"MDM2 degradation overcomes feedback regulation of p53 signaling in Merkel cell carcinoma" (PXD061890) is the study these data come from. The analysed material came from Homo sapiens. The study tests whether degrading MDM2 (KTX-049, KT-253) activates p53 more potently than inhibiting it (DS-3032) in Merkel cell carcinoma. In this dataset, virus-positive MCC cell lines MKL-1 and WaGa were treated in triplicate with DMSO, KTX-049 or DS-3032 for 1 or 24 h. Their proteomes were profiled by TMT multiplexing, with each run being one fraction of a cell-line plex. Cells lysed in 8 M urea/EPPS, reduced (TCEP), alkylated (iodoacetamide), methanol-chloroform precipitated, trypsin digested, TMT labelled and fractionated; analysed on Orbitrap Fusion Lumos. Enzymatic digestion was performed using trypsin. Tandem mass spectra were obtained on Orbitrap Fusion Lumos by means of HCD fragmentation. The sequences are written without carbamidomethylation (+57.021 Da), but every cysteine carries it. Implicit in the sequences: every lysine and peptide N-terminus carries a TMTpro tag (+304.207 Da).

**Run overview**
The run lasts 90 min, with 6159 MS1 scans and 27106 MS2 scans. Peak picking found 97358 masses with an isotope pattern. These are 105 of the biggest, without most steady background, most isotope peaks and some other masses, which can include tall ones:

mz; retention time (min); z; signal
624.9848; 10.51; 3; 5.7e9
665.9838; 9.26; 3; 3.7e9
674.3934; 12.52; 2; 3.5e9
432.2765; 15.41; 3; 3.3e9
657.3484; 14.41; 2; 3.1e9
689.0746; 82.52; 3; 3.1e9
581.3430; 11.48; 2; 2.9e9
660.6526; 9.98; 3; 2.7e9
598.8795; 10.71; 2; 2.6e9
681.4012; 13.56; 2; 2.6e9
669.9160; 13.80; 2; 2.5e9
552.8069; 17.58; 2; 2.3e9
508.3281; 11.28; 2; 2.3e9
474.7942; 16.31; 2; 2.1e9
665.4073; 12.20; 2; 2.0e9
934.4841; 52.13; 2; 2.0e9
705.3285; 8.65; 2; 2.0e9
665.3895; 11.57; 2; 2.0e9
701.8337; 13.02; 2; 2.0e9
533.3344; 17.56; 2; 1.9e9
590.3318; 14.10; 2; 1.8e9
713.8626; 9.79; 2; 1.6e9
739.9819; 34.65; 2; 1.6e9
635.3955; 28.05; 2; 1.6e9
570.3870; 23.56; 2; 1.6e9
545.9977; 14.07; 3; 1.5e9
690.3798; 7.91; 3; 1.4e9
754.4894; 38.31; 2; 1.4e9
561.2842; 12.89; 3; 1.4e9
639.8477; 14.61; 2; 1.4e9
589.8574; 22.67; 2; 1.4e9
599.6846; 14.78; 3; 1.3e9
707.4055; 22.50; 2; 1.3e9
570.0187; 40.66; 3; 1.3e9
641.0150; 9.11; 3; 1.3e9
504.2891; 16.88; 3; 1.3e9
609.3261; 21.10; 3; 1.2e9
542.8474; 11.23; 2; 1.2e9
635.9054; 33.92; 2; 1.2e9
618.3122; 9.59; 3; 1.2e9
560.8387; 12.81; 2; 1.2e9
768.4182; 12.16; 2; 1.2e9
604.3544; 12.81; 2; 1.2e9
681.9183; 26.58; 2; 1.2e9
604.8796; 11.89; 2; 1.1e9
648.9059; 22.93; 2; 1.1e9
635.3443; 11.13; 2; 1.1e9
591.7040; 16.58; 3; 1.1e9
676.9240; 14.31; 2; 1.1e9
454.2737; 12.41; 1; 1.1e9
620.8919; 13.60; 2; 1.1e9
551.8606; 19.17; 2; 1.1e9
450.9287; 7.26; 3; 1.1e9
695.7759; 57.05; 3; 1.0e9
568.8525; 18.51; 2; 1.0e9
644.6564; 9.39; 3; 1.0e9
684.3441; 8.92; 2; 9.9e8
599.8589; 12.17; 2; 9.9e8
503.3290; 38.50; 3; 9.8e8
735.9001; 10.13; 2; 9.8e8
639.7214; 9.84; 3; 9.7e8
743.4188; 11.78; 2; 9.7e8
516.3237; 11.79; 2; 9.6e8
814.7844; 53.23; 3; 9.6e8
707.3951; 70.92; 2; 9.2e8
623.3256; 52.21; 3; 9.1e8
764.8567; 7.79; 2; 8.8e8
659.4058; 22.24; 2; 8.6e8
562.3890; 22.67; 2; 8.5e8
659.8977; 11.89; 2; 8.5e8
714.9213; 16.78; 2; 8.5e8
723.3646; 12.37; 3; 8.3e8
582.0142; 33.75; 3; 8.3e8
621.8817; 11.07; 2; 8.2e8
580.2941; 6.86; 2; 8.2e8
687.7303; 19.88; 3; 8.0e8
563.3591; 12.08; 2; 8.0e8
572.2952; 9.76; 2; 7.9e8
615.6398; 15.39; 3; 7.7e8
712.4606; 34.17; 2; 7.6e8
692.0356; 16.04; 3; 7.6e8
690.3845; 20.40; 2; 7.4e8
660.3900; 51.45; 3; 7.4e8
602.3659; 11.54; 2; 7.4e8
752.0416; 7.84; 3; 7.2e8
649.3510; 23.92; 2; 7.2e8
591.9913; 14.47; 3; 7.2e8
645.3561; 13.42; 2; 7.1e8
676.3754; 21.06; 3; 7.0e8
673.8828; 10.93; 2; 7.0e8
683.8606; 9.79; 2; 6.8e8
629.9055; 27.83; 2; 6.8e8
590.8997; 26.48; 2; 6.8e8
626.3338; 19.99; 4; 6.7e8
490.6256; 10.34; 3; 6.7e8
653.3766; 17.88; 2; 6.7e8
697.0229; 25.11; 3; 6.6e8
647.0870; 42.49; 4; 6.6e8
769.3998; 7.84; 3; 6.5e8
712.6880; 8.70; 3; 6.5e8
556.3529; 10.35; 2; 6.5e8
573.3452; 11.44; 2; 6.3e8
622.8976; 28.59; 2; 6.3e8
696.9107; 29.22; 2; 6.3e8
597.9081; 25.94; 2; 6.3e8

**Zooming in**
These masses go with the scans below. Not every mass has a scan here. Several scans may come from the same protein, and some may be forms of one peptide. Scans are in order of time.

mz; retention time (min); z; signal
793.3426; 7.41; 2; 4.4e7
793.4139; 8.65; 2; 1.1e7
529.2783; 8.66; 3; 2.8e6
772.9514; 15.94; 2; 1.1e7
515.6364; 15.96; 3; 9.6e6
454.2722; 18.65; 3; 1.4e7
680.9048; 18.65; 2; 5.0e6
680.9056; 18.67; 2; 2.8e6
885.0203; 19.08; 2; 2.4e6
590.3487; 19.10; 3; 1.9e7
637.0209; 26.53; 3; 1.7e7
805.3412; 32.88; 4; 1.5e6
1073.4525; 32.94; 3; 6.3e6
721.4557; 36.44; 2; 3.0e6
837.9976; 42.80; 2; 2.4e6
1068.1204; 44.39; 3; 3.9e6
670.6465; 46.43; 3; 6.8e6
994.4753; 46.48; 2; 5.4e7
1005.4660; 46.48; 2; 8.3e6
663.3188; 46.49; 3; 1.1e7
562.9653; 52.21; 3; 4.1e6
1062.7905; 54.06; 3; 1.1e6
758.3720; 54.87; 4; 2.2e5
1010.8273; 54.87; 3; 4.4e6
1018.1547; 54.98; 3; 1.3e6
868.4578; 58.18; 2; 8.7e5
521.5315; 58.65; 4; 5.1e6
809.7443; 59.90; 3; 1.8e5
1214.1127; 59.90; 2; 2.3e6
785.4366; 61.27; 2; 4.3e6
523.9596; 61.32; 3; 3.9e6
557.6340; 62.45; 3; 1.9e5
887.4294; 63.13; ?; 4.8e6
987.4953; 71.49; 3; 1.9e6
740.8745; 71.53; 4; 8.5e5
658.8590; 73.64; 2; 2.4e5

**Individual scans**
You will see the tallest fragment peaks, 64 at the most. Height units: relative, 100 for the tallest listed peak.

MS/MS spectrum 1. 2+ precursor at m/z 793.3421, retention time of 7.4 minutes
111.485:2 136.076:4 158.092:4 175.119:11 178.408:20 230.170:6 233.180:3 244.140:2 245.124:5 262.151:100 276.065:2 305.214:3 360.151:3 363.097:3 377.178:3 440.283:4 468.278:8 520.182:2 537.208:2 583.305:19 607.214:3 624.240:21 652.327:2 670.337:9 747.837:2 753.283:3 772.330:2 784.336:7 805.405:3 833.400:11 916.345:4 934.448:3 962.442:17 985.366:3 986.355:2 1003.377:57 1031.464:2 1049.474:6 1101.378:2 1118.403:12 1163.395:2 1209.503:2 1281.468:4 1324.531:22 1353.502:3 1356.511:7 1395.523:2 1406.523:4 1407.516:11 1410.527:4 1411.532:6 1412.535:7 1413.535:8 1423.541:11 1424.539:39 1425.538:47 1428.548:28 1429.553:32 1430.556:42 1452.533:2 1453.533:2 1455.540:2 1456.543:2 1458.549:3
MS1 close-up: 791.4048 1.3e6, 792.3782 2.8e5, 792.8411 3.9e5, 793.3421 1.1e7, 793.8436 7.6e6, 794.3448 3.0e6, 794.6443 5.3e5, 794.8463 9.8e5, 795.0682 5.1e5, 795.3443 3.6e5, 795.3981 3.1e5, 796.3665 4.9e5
Assigned peaks:
136.076: imm. Y
158.092: y1-NH3
175.119: y1
244.140: y2-H2O
245.124: y2-NH3
262.151: y2
276.065: int. CD
305.214: whole tag
360.151: y3-NH3
363.097: int. SCD
377.178: y3
440.283: a1
468.278: b1
520.182: y4-NH3
537.208: y4
583.305: b2
607.214: y5-NH3
624.240: y5
652.327: b3-H2O
670.337: b3
753.283: y6
784.336: precursor-H2O 2+
805.405: a4
833.400: b4
916.345: y7
934.448: a5
962.442: b5
985.366: y8-H2O
986.355: y8-NH3
1003.377: y8
1031.464: b6-H2O
1049.474: b6
1101.378: y9-NH3
1118.403: y9
1209.503: b7
1324.531: b8
First choice: YDSYESCDSR (confidence 0.99)
From: A-kinase anchor protein 8-like (AKAP8L, Q9ULX6)

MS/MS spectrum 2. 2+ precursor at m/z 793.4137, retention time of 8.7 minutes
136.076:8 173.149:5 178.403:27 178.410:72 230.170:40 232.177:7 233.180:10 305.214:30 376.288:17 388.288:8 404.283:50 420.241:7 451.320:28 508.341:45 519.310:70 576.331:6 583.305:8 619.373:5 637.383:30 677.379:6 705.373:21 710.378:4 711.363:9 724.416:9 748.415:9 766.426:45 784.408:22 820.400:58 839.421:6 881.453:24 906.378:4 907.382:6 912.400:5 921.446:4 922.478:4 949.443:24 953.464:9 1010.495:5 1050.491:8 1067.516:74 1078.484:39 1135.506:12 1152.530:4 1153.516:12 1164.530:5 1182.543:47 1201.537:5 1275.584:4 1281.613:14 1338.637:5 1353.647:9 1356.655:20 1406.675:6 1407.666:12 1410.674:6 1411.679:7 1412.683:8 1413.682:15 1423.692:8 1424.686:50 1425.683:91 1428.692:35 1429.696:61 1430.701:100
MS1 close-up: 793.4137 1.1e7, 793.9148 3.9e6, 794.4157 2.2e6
Assigned peaks:
305.214: whole tag
376.288: a1
404.283: b1
451.320: y1
508.341: y2
519.310: b2
576.331: b3
619.373: y3-H2O
637.383: y3
677.379: a4
705.373: b4
748.415: y4-H2O
766.426: y4
784.408: precursor-H2O 2+
820.400: b5
881.453: y5
921.446: a6
949.443: b6
1010.495: y6
1050.491: y7-NH3
1067.516: y7
1078.484: b7
1135.506: b8
1164.530: y8-H2O
1182.543: y8
First choice: VDGEDEEGK (confidence 0.99)
From: A-kinase anchor protein 8-like (AKAP8L, Q9ULX6)

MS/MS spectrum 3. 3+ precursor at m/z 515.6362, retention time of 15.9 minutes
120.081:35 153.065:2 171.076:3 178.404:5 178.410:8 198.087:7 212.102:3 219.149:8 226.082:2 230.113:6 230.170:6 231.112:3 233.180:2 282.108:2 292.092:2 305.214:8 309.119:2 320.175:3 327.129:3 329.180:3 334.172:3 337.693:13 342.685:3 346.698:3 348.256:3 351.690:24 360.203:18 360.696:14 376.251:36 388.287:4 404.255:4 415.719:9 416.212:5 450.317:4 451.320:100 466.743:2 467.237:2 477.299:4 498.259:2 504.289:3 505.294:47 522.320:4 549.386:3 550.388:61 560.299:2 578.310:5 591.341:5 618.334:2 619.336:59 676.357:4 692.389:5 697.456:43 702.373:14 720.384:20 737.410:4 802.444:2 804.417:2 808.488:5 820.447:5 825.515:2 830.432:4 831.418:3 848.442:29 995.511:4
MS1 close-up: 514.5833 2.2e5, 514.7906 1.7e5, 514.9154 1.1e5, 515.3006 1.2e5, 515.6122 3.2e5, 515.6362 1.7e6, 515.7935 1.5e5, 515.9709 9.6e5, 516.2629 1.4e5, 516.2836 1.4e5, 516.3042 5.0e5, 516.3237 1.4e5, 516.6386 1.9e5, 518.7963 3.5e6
Assigned peaks:
120.081: imm. F
212.102: int. TQ-H2O
230.113: int. TQ
305.214: whole tag
348.256: a1
376.251: b1
451.320: y1
477.299: a2
505.294: b2
550.388: y2
591.341: a3
619.336: b3
692.389: a4
697.456: y3
702.373: b4-H2O
720.384: b4
808.488: y4-NH3
820.447: a5
825.515: y4
830.432: b5-H2O
831.418: b5-NH3
848.442: b5
995.511: b6
First choice: AENTQFVK (confidence 0.99)
From: Heme oxygenase 2 (HMOX2, P30519)

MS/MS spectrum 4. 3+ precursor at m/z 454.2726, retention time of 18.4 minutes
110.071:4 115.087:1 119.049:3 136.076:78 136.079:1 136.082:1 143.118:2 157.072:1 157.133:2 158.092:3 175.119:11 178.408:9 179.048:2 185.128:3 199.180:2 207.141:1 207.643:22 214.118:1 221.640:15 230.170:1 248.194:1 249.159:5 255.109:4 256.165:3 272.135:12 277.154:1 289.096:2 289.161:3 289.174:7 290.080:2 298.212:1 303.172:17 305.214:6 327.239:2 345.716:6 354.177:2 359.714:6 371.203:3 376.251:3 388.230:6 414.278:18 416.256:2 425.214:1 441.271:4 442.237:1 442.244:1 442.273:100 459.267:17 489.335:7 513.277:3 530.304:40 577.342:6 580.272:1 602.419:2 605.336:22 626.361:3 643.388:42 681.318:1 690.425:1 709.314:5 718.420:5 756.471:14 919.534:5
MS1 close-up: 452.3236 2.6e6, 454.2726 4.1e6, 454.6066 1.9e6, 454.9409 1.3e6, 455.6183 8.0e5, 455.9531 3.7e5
Assigned peaks:
110.071: imm. H
136.076: imm. Y
157.133: int. LA-CO
158.092: y1-NH3
175.119: y1
185.128: int. LA
214.118: int. VN
221.640: b1 2+
249.159: int. YL-CO
256.165: int. LAA
272.135: y2-NH3
277.154: int. YL
289.161: y2
298.212: int. LLA
303.172: b2 2+
305.214: whole tag
359.714: b3 2+
371.203: y3-NH3
388.230: y3
414.278: a1
416.256: b4 2+
442.244: y4-NH3
442.273: b1
459.267: y4
513.277: y5-NH3
530.304: y5
577.342: a2
605.336: b2
626.361: y6-NH3
643.388: y6
690.425: a3
718.420: b3
756.471: y7
919.534: y8
First choice: HYLLAAVNR (confidence 0.99)
From: Tetratricopeptide repeat protein 9C (TTC9C, Q8N5M4)

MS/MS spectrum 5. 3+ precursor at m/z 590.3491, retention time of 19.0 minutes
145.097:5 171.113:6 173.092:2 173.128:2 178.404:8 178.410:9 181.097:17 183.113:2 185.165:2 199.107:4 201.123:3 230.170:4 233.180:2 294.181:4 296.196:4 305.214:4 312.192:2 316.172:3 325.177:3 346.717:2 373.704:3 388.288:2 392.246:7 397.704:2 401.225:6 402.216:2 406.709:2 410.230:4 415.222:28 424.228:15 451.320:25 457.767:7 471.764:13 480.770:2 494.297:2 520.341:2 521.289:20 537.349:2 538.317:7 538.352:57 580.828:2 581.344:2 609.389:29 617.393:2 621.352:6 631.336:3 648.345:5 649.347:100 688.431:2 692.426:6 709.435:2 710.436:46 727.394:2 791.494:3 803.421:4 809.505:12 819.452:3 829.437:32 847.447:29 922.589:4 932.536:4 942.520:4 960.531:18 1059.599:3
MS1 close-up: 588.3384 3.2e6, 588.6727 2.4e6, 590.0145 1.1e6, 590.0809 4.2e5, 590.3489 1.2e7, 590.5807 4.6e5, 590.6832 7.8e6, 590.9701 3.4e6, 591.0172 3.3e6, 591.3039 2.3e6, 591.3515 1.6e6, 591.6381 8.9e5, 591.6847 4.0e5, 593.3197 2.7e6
Assigned peaks:
145.097: int. TA-CO
171.113: int. PT-CO
173.092: int. TA
173.128: int. VT-CO
181.097: int. PT-H2O
183.113: int. VT-H2O
199.107: int. PT
201.123: int. VT
294.181: int. PTL-H2O
296.196: y3-H2O 2+
305.214: whole tag
312.192: int. PTL
346.717: y4-H2O 2+
392.246: b1
451.320: y1
520.341: y2-H2O
521.289: b2
538.352: y2
609.389: y3
621.352: a3
631.336: b3-H2O
649.347: b3
692.426: y4-H2O
710.436: y4
791.494: y5-H2O
809.505: y5
819.452: a5
829.437: b5-H2O
847.447: b5
922.589: y6
932.536: a6
942.520: b6-H2O
960.531: b6
1059.599: b7
First choice: SEQPTLVTASK (confidence 0.99)
From: WD repeat-containing protein 75 (WDR75, Q8IWA0)

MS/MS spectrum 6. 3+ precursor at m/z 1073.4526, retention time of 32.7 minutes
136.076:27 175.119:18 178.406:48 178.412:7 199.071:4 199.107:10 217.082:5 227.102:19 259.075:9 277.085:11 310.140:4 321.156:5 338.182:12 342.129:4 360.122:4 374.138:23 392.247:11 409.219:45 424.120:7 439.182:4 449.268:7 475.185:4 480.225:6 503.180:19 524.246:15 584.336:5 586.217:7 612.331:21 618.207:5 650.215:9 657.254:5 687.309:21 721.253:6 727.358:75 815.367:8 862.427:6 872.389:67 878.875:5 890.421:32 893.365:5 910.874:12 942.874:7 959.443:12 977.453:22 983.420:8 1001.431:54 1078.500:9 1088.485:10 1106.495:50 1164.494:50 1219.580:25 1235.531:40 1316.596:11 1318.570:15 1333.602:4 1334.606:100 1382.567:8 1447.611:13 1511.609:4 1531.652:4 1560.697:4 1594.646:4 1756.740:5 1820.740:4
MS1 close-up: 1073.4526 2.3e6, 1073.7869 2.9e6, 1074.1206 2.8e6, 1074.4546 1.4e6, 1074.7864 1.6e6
Assigned peaks:
136.076: imm. Y
175.119: y1
199.071: int. SE-H2O
199.107: int. PE-CO
217.082: int. SE
227.102: int. PE
259.075: int. EM(ox)-H2O
277.085: int. EM(ox)
321.156: y2-NH3
338.182: y2
342.129: int. DPE
374.138: int. PEM(ox)
392.247: b1
409.219: y3
424.120: int. M(ox)EM(ox)
449.268: b2
503.180: int. PEM(ox)E
524.246: y4
584.336: a3
612.331: b3
650.215: int. PEM(ox)EM(ox)
687.309: y5
721.253: int. PEM(ox)EM(ox)A
727.358: b4
815.367: y6
862.427: a5
872.389: y7
890.421: b5
910.874: y15-CH4SO 2+
942.874: y15 2+
959.443: b6-H2O
977.453: b6
983.420: y8-H2O
1001.431: y8
1078.500: a7
1088.485: b7-H2O
1106.495: b7
1164.494: y9
1219.580: b8
1235.531: y10
1316.596: b9-H2O
1318.570: y11-CH4SO
1334.606: b9
1382.567: y11
1447.611: y12-CH4SO
1511.609: y12
1560.697: b11
1594.646: y13-CH4SO
1820.740: y15-CH4SO
First choice: SGYDYSELDPEM(ox)EM(ox)AYEGQYDAYR (confidence 0.99)
From: A-kinase anchor protein 8-like (AKAP8L, Q9ULX6)

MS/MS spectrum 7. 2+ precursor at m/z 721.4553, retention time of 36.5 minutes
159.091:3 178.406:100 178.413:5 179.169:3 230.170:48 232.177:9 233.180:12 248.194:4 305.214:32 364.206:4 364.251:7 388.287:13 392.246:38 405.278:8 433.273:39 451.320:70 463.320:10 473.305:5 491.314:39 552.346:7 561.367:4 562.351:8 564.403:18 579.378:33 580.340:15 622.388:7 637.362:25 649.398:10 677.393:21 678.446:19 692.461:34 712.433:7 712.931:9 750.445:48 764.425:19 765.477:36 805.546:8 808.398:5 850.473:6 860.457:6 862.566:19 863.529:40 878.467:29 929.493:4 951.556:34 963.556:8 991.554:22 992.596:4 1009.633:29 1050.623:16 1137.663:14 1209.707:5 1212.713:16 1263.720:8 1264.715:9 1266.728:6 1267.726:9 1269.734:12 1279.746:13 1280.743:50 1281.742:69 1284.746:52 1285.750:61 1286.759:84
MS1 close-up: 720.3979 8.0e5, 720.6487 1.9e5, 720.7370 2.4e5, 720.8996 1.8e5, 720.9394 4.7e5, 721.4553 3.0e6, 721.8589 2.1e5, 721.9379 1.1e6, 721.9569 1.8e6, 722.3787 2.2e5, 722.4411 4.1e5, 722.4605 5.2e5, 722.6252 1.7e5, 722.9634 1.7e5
Assigned peaks:
305.214: whole tag
405.278: a1
433.273: b1
451.320: y1
552.346: a2
561.367: y2-H2O
562.351: y2-NH3
579.378: y2
580.340: b2
637.362: b3
692.461: y3
750.445: b4
805.546: y4
862.566: y5
863.529: b5
1009.633: y6
First choice: QFGIIQK (confidence 0.99)
From: A-kinase anchor protein 8-like (AKAP8L, Q9ULX6)

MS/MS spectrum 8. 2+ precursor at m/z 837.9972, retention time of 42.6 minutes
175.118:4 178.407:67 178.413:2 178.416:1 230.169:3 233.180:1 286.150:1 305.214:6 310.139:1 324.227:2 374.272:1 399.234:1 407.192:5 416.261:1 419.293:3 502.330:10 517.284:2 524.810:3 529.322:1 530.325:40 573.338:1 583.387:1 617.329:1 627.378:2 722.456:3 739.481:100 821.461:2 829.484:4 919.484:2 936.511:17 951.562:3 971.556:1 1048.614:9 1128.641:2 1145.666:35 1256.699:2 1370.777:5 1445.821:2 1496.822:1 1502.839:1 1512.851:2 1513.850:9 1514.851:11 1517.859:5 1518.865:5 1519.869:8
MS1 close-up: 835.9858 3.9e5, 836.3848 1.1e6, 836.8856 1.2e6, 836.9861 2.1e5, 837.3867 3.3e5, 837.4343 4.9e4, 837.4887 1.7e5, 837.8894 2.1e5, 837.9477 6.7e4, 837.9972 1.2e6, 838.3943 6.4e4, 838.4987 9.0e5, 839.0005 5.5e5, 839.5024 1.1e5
Assigned peaks:
175.118: y1
286.150: y2-NH3
305.214: whole tag
310.139: int. PPD
324.227: int. PLL
374.272: a1
399.234: y3-NH3
407.192: int. PPPD
416.261: y3
502.330: a2
524.810: y9 2+
530.325: b2
573.338: y10 2+
617.329: int. PPPDPL
627.378: b3
722.456: y6-NH3
739.481: y6
829.484: precursor-NH3 2+
919.484: b6-NH3
936.511: b6
951.562: y8
1048.614: y9
1128.641: b8-H2O
1145.666: y10
1256.699: y11-NH3
First choice: PQPPPDPLLLQR (confidence 0.99)
From: Fermitin family homolog 3 (FERMT3, Q86UX7)

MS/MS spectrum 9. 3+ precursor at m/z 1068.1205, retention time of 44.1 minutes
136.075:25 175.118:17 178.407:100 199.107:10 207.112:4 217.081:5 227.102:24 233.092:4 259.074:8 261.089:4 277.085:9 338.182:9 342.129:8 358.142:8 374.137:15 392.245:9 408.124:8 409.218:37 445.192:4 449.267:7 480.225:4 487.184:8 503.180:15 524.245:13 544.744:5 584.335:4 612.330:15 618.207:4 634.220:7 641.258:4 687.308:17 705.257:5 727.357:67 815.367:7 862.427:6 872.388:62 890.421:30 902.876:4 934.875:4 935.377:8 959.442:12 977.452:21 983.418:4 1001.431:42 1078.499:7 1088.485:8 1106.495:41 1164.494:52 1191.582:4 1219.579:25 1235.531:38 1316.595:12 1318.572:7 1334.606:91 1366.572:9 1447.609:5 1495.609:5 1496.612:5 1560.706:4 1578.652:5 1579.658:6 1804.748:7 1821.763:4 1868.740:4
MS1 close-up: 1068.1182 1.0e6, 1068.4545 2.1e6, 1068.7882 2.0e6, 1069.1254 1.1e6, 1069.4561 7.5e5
Relative to scan 6, the neutral mass is about 16.00 Da lighter. Shared peaks include that scan's y3, y4, y5, y6, y7, y8, y9 and y10. Moved by the same mass, divided by the ion's charge: scan 6's y11 to 1366.572, y12 to 1495.609, y15 2+ to 934.875.
Assigned peaks:
136.075: imm. Y
175.118: y1
199.107: int. PE-CO
217.081: int. SE
227.102: int. PE
259.074: int. EM(ox)-H2O
261.089: int. EM
277.085: int. EM(ox)
338.182: y2
342.129: int. DPE
374.137: int. PEM(ox)
392.245: b1
408.124: int. M(ox)EM
409.218: y3
445.192: int. SELD
449.267: b2
503.180: int. PEM(ox)E
524.245: y4
584.335: a3
612.330: b3
634.220: int. PEM(ox)EM
687.308: y5
705.257: int. PEM(ox)EMA
727.357: b4
815.367: y6
862.427: a5
872.388: y7
890.421: b5
902.876: y15-CH4SO 2+
934.875: y15 2+
935.377: y15 2+ iso1
959.442: b6-H2O
977.452: b6
983.418: y8-H2O
1001.431: y8
1078.499: a7
1088.485: b7-H2O
1106.495: b7
1164.494: y9
1191.582: a8
1219.579: b8
1235.531: y10
1316.595: b9-H2O
1334.606: b9
1366.572: y11
1495.609: y12
1496.612: y12 iso1
1560.706: b11
1578.652: y13-CH4SO
1579.658: y13-CH4SO iso1
1804.748: y15-CH4SO
1868.740: y15
First choice: SGYDYSELDPEM(ox)EMAYEGQYDAYR (confidence 0.99)
From: A-kinase anchor protein 8-like (AKAP8L, Q9ULX6)

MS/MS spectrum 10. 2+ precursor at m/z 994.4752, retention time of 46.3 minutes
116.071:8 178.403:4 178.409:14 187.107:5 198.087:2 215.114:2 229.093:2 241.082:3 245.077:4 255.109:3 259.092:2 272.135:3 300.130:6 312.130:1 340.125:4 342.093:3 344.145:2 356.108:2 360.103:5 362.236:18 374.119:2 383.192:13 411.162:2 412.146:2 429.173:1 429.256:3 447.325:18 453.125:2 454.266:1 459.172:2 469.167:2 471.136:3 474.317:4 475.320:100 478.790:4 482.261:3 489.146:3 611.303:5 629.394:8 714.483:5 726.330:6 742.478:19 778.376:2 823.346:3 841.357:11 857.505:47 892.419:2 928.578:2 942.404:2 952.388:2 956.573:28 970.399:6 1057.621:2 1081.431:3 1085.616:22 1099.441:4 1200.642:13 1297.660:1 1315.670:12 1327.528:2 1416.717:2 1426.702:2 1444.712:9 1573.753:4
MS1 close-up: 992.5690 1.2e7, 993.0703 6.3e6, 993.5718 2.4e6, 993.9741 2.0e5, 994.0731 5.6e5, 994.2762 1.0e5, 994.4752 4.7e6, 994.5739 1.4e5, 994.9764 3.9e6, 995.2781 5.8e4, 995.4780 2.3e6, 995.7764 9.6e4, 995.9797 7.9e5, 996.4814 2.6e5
Assigned peaks:
116.071: y1
187.107: y2
229.093: int. GGGG
241.082: int. EE-H2O
245.077: int. ED
259.092: int. EE
342.093: int. EDD-H2O
344.145: int. DVE
356.108: int. DEE-H2O
360.103: int. EDD
362.236: b1
374.119: int. DEE
383.192: int. PGLD
447.325: a2
459.172: int. DVED
475.320: b2
482.261: int. PGLDV
489.146: int. EDDE
611.303: int. PGLDVE
629.394: b4
714.483: a5
742.478: b5
857.505: b6
928.578: a7
956.573: b7
1057.621: a8
1085.616: b8
1200.642: b9
1297.660: b10-H2O
1315.670: b10
1416.717: a11
1426.702: b11-H2O
1444.712: b11
1573.753: b12
First choice: GIPGLDVEDDEEGGGGAP (confidence 0.99)
From: A-kinase anchor protein 8-like (AKAP8L, Q9ULX6)

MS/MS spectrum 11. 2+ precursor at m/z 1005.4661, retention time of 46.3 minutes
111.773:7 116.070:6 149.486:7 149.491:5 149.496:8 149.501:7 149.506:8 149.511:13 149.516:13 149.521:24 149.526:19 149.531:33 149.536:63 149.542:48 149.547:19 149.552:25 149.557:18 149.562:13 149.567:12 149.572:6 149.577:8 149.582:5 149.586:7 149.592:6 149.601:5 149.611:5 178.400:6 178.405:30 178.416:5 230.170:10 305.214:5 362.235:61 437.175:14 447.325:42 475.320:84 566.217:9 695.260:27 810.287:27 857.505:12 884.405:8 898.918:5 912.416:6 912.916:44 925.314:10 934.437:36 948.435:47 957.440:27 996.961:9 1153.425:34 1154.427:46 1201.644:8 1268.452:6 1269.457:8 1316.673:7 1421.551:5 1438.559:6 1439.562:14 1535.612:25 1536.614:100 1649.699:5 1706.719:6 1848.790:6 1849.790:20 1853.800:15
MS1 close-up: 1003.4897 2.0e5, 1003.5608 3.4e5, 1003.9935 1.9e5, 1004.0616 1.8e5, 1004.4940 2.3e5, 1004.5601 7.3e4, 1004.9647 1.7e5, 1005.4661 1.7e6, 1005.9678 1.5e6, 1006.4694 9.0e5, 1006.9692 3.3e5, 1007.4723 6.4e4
Compared with scan 10, this peptide measures about 21.98 Da heavier. Shared peaks include that scan's b1, b2, b6 and y1.
Assigned peaks:
116.070: y1
305.214: whole tag
362.235: b1
447.325: a2
475.320: b2
566.217: y7
695.260: y8
810.287: y9
857.505: b6
925.314: y10
1153.425: y12
1154.427: y12 iso1
1268.452: y13
1269.457: y13 iso1
1438.559: y15
1535.612: y16
First choice: GIPGLDVEDDEEGGGGAP + a sodium ion in place of a proton (+21.982 Da) (site open) (confidence 0.90)
From: A-kinase anchor protein 8-like (AKAP8L, Q9ULX6)

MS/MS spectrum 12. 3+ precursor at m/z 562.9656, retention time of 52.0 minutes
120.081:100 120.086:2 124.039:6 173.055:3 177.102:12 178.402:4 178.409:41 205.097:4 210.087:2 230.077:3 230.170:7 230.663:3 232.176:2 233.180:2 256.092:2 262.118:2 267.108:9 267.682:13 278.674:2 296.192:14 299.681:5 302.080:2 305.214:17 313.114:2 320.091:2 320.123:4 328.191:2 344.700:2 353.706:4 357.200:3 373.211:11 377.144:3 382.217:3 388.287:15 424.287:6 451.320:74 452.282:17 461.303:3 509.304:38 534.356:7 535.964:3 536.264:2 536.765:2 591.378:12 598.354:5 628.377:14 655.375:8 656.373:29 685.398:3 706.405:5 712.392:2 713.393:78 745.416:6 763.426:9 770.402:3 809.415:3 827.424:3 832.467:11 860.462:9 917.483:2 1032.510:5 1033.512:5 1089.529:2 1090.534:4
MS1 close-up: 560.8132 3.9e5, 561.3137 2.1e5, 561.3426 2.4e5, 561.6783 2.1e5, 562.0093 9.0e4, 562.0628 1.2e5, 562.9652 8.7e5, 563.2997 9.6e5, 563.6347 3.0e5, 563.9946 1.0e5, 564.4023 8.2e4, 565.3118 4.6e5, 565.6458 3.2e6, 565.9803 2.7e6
Assigned peaks:
120.081: imm. F
173.055: int. GN(deam)
177.102: int. GF-CO
205.097: int. GF
230.077: int. GN(deam)G
262.118: int. GFG
267.682: y2-CH4SO 2+
296.192: y3-CH4SO 2+
299.681: y2 2+
305.214: whole tag
320.091: int. N(deam)GM(ox)
320.123: int. FGN(deam)
328.191: y3 2+
377.144: int. GFGN(deam)
424.287: a1
451.320: y1
452.282: b1
509.304: b2
534.356: y2-CH4SO
591.378: y3-CH4SO
598.354: y2
628.377: a3
655.375: y3
656.373: b3
685.398: a4
706.405: y4-CH4SO
713.393: b4
763.426: y5-CH4SO
770.402: y4
827.424: y5
832.467: a5
860.462: b5
917.483: b6
1032.510: b7
1033.512: b7 iso1
1089.529: b8
First choice: FGFGFGN(deam)GM(ox)K (confidence 0.99)
From: A-kinase anchor protein 8-like (AKAP8L, Q9ULX6)

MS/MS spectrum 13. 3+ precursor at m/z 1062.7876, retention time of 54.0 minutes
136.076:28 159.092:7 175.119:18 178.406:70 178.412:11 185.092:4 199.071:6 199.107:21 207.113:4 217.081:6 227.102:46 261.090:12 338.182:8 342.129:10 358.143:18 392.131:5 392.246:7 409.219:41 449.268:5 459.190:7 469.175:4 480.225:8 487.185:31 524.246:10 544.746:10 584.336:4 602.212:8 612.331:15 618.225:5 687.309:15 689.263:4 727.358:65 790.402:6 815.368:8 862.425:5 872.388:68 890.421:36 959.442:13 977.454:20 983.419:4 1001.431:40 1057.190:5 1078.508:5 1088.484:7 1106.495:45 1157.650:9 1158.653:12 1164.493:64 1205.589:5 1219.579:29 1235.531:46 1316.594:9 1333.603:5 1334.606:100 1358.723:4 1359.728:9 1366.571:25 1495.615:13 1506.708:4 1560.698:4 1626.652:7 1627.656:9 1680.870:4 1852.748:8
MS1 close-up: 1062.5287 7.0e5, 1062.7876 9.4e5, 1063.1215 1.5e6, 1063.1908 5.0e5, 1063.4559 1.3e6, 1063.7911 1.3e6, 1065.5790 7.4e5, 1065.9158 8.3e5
Against scan 9, the neutral mass is about 16.00 Da lighter. Recurring here: that scan's y5, y6, y7, y8, y9, y10, y11 and y12. Moved by the same mass: that scan's y15 to 1852.748.
Assigned peaks:
136.076: imm. Y
175.119: y1
199.071: int. SE-H2O
199.107: int. PE-CO
217.081: int. SE
227.102: int. PE
261.090: int. EM
338.182: y2
342.129: int. DPE
358.143: int. PEM
392.131: int. MEM
392.246: b1
409.219: y3
449.268: b2
487.185: int. PEME
524.246: y4
584.336: a3
612.331: b3
618.225: int. PEMEM
687.309: y5
689.263: int. PEMEMA
727.358: b4
815.368: y6
862.425: a5
872.388: y7
890.421: b5
959.442: b6-H2O
977.454: b6
983.419: y8-H2O
1001.431: y8
1088.484: b7-H2O
1106.495: b7
1164.493: y9
1219.579: b8
1235.531: y10
1316.594: b9-H2O
1334.606: b9
1366.571: y11
1495.615: y12
1560.698: b11
1626.652: y13
1627.656: y13 iso1
1852.748: y15
First choice: SGYDYSELDPEMEMAYEGQYDAYR (confidence 0.99)
From: A-kinase anchor protein 8-like (AKAP8L, Q9ULX6)
Probably co-isolated: QNQDWTQWNPSHSNPEVLLQTTTR (3+), giving b4 790.402, y10 1157.650, b7 1205.589, y12 1358.723

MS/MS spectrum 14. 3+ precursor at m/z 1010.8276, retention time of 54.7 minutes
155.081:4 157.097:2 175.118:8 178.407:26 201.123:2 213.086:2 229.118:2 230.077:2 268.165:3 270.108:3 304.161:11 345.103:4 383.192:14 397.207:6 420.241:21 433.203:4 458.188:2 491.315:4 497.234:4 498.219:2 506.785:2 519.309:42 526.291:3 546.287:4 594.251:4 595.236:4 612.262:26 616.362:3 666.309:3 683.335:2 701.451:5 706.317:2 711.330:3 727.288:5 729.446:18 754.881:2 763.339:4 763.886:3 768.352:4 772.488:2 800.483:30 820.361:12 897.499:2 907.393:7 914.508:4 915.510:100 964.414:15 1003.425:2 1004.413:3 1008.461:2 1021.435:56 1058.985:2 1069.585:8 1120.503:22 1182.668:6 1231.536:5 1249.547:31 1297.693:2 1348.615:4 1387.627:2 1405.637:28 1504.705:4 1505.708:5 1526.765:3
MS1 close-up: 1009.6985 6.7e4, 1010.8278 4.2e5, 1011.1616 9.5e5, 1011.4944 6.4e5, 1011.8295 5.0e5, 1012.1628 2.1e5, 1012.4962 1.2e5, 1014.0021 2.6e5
Assigned peaks:
155.081: int. PG
157.097: int. VG
175.118: y1
201.123: int. LD-CO
213.086: int. DP
229.118: int. LD
230.077: int. DN
268.165: int. PGL
270.108: int. DPG
304.161: y2
345.103: int. DND
383.192: int. DPGL
397.207: int. PLAD
420.241: b1
433.203: y3
458.188: int. LDND
491.315: a2
497.234: int. PGLDN
519.309: b2
546.287: y4
612.262: int. PGLDND
616.362: b3
701.451: a4
706.317: y5
729.446: b4
763.339: y6
772.488: a5
800.483: b5
820.361: y7
897.499: b6-H2O
907.393: y8
915.510: b6
964.414: y9
1003.425: y10-H2O
1004.413: y10-NH3
1021.435: y10
1069.585: b8
1120.503: y11
1182.668: b9
1231.536: y12-H2O
1249.547: y12
1297.693: b10
1348.615: y13
1387.627: y14-H2O
1405.637: y14
1504.705: y15
1505.708: y15 iso1
1526.765: b12
First choice: DVPLADPGLDNDVGVEVGGSGGCLEER (confidence 0.99)
From: Mid1-interacting protein 1 (MID1IP1, Q9NPA3)

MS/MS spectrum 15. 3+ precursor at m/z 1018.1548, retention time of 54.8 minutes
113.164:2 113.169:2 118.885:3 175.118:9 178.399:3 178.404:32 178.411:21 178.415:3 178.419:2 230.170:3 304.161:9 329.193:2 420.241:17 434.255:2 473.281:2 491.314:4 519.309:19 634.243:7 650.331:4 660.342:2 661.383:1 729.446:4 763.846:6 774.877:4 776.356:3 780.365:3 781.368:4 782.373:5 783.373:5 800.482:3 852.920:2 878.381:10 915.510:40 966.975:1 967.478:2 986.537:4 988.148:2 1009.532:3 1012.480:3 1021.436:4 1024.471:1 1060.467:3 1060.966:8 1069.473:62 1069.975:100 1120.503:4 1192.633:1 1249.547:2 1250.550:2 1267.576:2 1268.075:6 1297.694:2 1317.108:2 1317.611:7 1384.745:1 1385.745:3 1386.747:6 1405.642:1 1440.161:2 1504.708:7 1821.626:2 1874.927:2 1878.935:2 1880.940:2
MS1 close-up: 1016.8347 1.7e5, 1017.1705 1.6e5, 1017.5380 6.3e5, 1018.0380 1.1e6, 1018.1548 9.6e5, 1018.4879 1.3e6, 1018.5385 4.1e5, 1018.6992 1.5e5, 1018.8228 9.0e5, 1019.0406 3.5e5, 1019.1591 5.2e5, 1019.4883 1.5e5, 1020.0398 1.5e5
Relative to scan 14, this peptide measures about 21.98 Da heavier. Recurring here: that scan's b10, y1, y2, y10, y11, y12, y14 and y15.
Assigned peaks:
175.118: y1
304.161: y2
420.241: b1
491.314: a2
519.309: b2
634.243: int. PGLDND(na)
729.446: b4
800.482: b5
878.381: y17 2+
915.510: b6
1012.480: precursor-NH3 3+
1021.436: y10
1060.467: y21-H2O 2+
1060.966: y21-NH3 2+
1069.473: y21 2+
1069.975: y21 2+ iso1
1120.503: y11
1249.547: y12
1250.550: y12 iso1
1267.576: y25 2+
1268.075: y25 2+ iso1
1297.694: b10
1317.108: y26 2+
1317.611: y26 2+ iso1
1405.642: y14
1504.708: y15
First choice: DVPLADPGLDNDVGVEVGGSGGCLEER and a sodium ion in place of a proton (+21.982 Da), position not fixed by the fragments (confidence 0.90)
From: Mid1-interacting protein 1 (MID1IP1, Q9NPA3)

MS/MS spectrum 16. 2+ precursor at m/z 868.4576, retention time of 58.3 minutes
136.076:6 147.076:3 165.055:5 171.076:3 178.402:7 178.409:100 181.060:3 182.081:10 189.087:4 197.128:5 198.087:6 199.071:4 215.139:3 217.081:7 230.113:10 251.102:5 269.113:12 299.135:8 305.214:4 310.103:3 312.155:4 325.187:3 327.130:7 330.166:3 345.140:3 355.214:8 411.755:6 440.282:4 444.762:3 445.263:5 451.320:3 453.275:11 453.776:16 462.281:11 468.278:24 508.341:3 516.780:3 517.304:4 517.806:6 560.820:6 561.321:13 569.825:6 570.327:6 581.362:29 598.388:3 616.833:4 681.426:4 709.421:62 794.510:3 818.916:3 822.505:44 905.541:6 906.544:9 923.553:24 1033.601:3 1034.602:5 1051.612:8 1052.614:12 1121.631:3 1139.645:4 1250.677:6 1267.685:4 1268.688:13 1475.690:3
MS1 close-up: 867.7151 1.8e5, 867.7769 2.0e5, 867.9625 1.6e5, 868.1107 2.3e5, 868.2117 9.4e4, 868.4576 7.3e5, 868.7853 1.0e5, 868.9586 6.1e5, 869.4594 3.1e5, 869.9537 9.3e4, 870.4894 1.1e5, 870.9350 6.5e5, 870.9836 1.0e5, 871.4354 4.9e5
Assigned peaks:
136.076: imm. Y
182.081: y1
189.087: int. SE-CO
197.128: int. LT-H2O
199.071: int. SE-H2O
215.139: int. LT
217.081: int. SE
230.113: int. TQ
251.102: y2-H2O
269.113: y2
305.214: whole tag
312.155: int. SEL-H2O
327.130: int. QSE-H2O
330.166: int. SEL
345.140: int. QSE
440.282: a1
468.278: b1
581.362: b2
681.426: a3
709.421: b3
794.510: a4
822.505: b4
905.541: b5-H2O
923.553: b5
1033.601: b6-H2O
1051.612: b6
1267.685: b8
First choice: YLQLTQSELSSY (confidence 0.99)
From: Tetratricopeptide repeat protein 9C (TTC9C, Q8N5M4)

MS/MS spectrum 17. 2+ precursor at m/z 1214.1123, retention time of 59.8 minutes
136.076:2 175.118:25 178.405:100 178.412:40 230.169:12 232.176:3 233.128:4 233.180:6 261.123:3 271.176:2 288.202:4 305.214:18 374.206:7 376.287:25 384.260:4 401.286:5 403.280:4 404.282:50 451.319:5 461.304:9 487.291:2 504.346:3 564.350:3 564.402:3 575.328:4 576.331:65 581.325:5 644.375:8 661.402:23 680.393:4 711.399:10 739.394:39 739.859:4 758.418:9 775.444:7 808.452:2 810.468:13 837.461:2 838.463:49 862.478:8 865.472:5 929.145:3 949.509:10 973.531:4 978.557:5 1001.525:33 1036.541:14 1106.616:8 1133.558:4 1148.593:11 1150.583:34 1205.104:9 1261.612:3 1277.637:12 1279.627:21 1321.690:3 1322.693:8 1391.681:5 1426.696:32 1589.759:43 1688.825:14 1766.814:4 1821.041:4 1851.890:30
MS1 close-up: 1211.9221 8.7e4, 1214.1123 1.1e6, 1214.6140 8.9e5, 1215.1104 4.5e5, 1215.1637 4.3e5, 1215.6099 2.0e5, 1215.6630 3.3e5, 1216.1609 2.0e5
Assigned peaks:
136.076: imm. Y
175.118: y1
233.128: int. PY-CO
261.123: int. PY
271.176: y2-NH3
288.202: y2
305.214: whole tag
374.206: int. PYL
376.287: a1
384.260: y3-NH3
401.286: y3
404.282: b1
461.304: b2
487.291: int. PYLI
564.350: y4
576.331: b3
644.375: y5-NH3
661.402: y5
711.399: a4
739.394: b4
758.418: y6-NH3
775.444: y6
810.468: a5
838.463: b5
862.478: y7
949.509: y8
973.531: a6
1001.525: b6
1036.541: y9
1133.558: y10-NH3
1148.593: b7
1150.583: y10
1205.104: precursor-H2O 2+
1261.612: y11-H2O
1277.637: b8
1279.627: y11
1391.681: b9
1426.696: y12
1589.759: y13
1688.825: y14
1766.814: b13
1851.890: y15
First choice: VGDYVYFENSSSNPYLIR (confidence 0.99)
From: Metastasis-associated protein MTA1 (MTA1, Q13330) (or a close relative)
Probably co-isolated: FEVQGLQPNGEEMTLK (2+), giving y1 451.319, y2 564.402, b2 581.325, b3 680.393, b4 808.452, b5 865.472, b6 978.557, b7 1106.616, y9 1322.693

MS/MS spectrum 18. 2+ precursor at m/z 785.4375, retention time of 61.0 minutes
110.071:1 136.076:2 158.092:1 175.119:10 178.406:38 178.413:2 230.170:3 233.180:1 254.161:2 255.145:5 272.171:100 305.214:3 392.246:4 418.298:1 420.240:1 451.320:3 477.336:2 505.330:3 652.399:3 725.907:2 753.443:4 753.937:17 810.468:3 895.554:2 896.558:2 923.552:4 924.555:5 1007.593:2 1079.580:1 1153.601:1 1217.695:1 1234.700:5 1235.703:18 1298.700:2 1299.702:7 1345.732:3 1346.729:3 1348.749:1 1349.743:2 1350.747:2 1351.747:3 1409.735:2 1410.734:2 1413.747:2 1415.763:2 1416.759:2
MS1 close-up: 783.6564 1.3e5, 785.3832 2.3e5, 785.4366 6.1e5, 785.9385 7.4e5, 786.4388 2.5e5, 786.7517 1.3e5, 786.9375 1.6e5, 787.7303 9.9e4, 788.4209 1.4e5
Assigned peaks:
158.092: y1-NH3
175.119: y1
254.161: y2-H2O
255.145: y2-NH3
272.171: y2
305.214: whole tag
392.246: b1
477.336: a2
505.330: b2
652.399: b3
753.443: b4
810.468: b5
895.554: a6
896.558: a6 iso1
923.552: b6
1234.700: b9-CH4SO
1298.700: b9
First choice: SIFTGLM(ox)IDPR (confidence 0.99)
From: WD repeat-containing protein 75 (WDR75, Q8IWA0)

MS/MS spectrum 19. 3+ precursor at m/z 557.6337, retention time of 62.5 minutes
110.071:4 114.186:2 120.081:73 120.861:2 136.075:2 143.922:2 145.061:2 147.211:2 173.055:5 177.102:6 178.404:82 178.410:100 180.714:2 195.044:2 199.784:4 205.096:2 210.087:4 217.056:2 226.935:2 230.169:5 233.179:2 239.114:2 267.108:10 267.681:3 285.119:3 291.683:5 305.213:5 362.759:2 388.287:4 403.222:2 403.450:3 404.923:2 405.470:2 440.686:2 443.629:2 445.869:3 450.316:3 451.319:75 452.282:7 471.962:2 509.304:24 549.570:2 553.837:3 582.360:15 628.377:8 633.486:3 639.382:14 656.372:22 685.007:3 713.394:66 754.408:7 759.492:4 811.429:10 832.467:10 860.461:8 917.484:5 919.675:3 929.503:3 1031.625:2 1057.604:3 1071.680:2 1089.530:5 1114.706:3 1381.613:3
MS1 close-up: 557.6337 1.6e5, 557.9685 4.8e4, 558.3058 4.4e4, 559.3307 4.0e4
Relative to scan 12, the neutral mass is about 16.00 Da lighter. Recurring here: that scan's b1, b2, b3, b4, b5, b6, b8 and y1. Shifted by that mass, divided by the ion's charge: scan 12's y2 to 582.360, y2 2+ to 291.683, y3 to 639.382, y4 to 754.408, y5 to 811.429.
Assigned peaks:
120.081: imm. F
145.061: int. GN(deam)-CO
173.055: int. GN(deam)
177.102: int. GF-CO
205.096: int. GF
291.683: y2 2+
305.213: whole tag
451.319: y1
452.282: b1
509.304: b2
582.360: y2
628.377: a3
639.382: y3
656.372: b3
713.394: b4
754.408: y4
811.429: y5
832.467: a5
860.461: b5
917.484: b6
1089.530: b8
First choice: FGFGFGN(deam)GMK (confidence 0.99)
From: A-kinase anchor protein 8-like (AKAP8L, Q9ULX6)

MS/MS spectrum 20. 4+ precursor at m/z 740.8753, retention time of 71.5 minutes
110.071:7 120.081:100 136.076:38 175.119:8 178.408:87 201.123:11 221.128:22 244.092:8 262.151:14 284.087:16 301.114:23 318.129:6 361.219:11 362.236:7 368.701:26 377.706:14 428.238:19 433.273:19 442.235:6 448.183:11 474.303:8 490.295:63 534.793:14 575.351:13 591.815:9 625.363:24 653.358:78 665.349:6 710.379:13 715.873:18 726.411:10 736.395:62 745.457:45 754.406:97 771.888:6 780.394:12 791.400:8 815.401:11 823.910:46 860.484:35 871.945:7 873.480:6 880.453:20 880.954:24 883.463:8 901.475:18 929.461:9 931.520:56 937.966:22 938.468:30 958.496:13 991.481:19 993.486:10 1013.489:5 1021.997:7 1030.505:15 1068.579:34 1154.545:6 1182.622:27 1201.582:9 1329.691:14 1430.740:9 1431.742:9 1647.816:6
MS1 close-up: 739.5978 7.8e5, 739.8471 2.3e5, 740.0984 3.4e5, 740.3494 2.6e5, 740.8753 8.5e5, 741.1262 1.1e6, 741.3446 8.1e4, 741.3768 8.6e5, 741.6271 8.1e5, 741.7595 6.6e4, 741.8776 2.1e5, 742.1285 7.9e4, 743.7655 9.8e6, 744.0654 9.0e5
Assigned peaks:
110.071: imm. H
120.081: imm. F
136.076: imm. Y
175.119: y1
201.123: int. IS
244.092: int. QD
262.151: y2
301.114: int. GQD
318.129: int. SET
361.219: y3
362.236: b1
433.273: b2
448.183: int. FGQD
474.303: y4
490.295: b3
534.793: y10 2+
575.351: y5
591.815: y11 2+
625.363: a4
653.358: b4
665.349: y12 2+
715.873: y13 2+
726.411: a5
736.395: b5-H2O
745.457: y7
754.406: b5
771.888: y14-NH3 2+
780.394: y14 2+
815.401: y15-NH3 2+
823.910: y15 2+
860.484: y8
871.945: y16-NH3 2+
873.480: a6
880.453: y16 2+
880.954: y16 2+ iso1
883.463: b6-H2O
901.475: b6
931.520: y9
937.966: y17 2+
938.468: y17 2+ iso1
958.496: b7
993.486: y18-NH3 2+
1021.997: y19-NH3 2+
1030.505: y19 2+
1068.579: y10
1182.622: y11
1201.582: b9
1329.691: y12
1430.740: y13
1431.742: y13 iso1
First choice: GAGYTFGQDISETFNHAN(deam)GLTLVSR (confidence 0.99)
From: Serine/threonine-protein phosphatase 2A catalytic subunit alpha isoform (PPP2CA, P67775) (or a close relative)

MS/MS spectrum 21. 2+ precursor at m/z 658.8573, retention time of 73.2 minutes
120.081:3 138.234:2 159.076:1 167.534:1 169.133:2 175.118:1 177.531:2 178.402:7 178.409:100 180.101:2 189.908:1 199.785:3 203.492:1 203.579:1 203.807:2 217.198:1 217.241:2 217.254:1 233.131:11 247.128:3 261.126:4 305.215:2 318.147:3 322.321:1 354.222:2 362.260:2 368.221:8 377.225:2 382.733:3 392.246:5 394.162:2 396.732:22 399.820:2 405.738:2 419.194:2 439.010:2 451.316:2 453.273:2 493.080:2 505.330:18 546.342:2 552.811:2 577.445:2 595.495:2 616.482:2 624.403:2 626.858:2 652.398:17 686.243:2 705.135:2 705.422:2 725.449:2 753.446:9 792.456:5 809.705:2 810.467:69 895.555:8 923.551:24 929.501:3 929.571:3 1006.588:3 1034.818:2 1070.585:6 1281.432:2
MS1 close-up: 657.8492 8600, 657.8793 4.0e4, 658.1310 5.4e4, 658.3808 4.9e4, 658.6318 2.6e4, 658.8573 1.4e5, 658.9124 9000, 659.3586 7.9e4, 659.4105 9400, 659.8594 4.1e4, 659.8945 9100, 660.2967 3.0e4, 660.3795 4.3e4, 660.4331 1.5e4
Compared with scan 18, this peptide measures about 253.16 Da lighter. The peaks in common include scan 18's b1, b2, b3, b4, b5 and b6.
Assigned peaks:
120.081: imm. F
159.076: int. TG
233.131: int. LM(ox)-CO
247.128: y2
261.126: int. LM(ox)
305.215: whole tag
318.147: int. GLM(ox)
392.246: b1
394.162: y3
419.194: int. TGLM(ox)
505.330: b2
624.403: a3
626.858: precursor-CH4SO 2+
652.398: b3
725.449: a4
753.446: b4
792.456: b5-H2O
810.467: b5
895.555: a6
923.551: b6
1006.588: b7-CH4SO
1070.585: b7
First choice: SIFTGLM(ox)ID (confidence 0.99)
From: WD repeat-containing protein 75 (WDR75, Q8IWA0)

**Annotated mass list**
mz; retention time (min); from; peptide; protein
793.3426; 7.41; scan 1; YDSYESCDSR; AKAP8L
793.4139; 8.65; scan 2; VDGEDEEGK; AKAP8L
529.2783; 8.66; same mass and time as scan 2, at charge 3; VDGEDEEGK; AKAP8L
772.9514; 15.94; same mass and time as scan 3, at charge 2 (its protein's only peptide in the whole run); AENTQFVK; HMOX2 (rests on one peptide)
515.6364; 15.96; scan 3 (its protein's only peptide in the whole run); AENTQFVK; HMOX2 (rests on one peptide)
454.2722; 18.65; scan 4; HYLLAAVNR; TTC9C
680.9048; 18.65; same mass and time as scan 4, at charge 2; HYLLAAVNR; TTC9C
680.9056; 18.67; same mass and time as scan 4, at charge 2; HYLLAAVNR; TTC9C
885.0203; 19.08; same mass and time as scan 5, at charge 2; SEQPTLVTASK; WDR75
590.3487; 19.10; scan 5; SEQPTLVTASK; WDR75
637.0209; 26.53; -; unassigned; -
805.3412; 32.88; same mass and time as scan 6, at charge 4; SGYDYSELDPEM(ox)EM(ox)AYEGQYDAYR; AKAP8L
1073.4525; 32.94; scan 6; SGYDYSELDPEM(ox)EM(ox)AYEGQYDAYR; AKAP8L
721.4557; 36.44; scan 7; QFGIIQK; AKAP8L
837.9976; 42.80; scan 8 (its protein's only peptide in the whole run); PQPPPDPLLLQR; FERMT3 (rests on one peptide)
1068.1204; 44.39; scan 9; SGYDYSELDPEM(ox)EMAYEGQYDAYR; AKAP8L
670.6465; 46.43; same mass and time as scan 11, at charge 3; GIPGLDVEDDEEGGGGAP and a sodium ion in place of a proton (+21.982 Da), position not fixed by the fragments; AKAP8L
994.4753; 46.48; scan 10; GIPGLDVEDDEEGGGGAP; AKAP8L
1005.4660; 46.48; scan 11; GIPGLDVEDDEEGGGGAP with a sodium ion in place of a proton (+21.982 Da) (unlocalised); AKAP8L
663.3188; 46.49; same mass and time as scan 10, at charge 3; GIPGLDVEDDEEGGGGAP; AKAP8L
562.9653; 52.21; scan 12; FGFGFGN(deam)GM(ox)K; AKAP8L
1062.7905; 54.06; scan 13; SGYDYSELDPEMEMAYEGQYDAYR; AKAP8L
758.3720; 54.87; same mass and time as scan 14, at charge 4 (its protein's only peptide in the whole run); DVPLADPGLDNDVGVEVGGSGGCLEER; MID1IP1 (rests on one peptide)
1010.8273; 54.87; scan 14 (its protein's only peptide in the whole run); DVPLADPGLDNDVGVEVGGSGGCLEER; MID1IP1 (rests on one peptide)
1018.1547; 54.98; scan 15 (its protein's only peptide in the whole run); DVPLADPGLDNDVGVEVGGSGGCLEER with a sodium ion in place of a proton (+21.982 Da); the site is not settled; MID1IP1 (rests on one peptide)
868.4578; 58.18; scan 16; YLQLTQSELSSY; TTC9C
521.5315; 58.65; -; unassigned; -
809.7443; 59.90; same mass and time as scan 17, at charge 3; VGDYVYFENSSSNPYLIR; MTA1 (or a close relative)
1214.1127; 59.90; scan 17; VGDYVYFENSSSNPYLIR; MTA1 (or a close relative)
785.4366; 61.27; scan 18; SIFTGLM(ox)IDPR; WDR75
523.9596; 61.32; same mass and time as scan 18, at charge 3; SIFTGLM(ox)IDPR; WDR75
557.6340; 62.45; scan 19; FGFGFGN(deam)GMK; AKAP8L
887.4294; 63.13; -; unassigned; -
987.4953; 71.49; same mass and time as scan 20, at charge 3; GAGYTFGQDISETFNHAN(deam)GLTLVSR; PPP2CA (or a close relative)
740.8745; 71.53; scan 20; GAGYTFGQDISETFNHAN(deam)GLTLVSR; PPP2CA (or a close relative)
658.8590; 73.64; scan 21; SIFTGLM(ox)ID; WDR75

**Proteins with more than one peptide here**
- Scans 1, 2, 6, 7, 9, 10, 11, 12, 13 and 19: 6 peptides of A-kinase anchor protein 8-like (AKAP8L, Q9ULX6). These scans cover residues 122-131, 142-165, 248-257, 328-336, 494-500 and 629-646 of its 646 residues.
- Scans 4 and 16: 2 peptides of Tetratricopeptide repeat protein 9C (TTC9C, Q8N5M4). These scans cover residues 129-137 and 147-158 of its 171 residues.
- Scans 5, 18 and 21: 3 peptides of WD repeat-containing protein 75 (WDR75, Q8IWA0). These scans cover residues 335-345 and 456-466 of its 830 residues.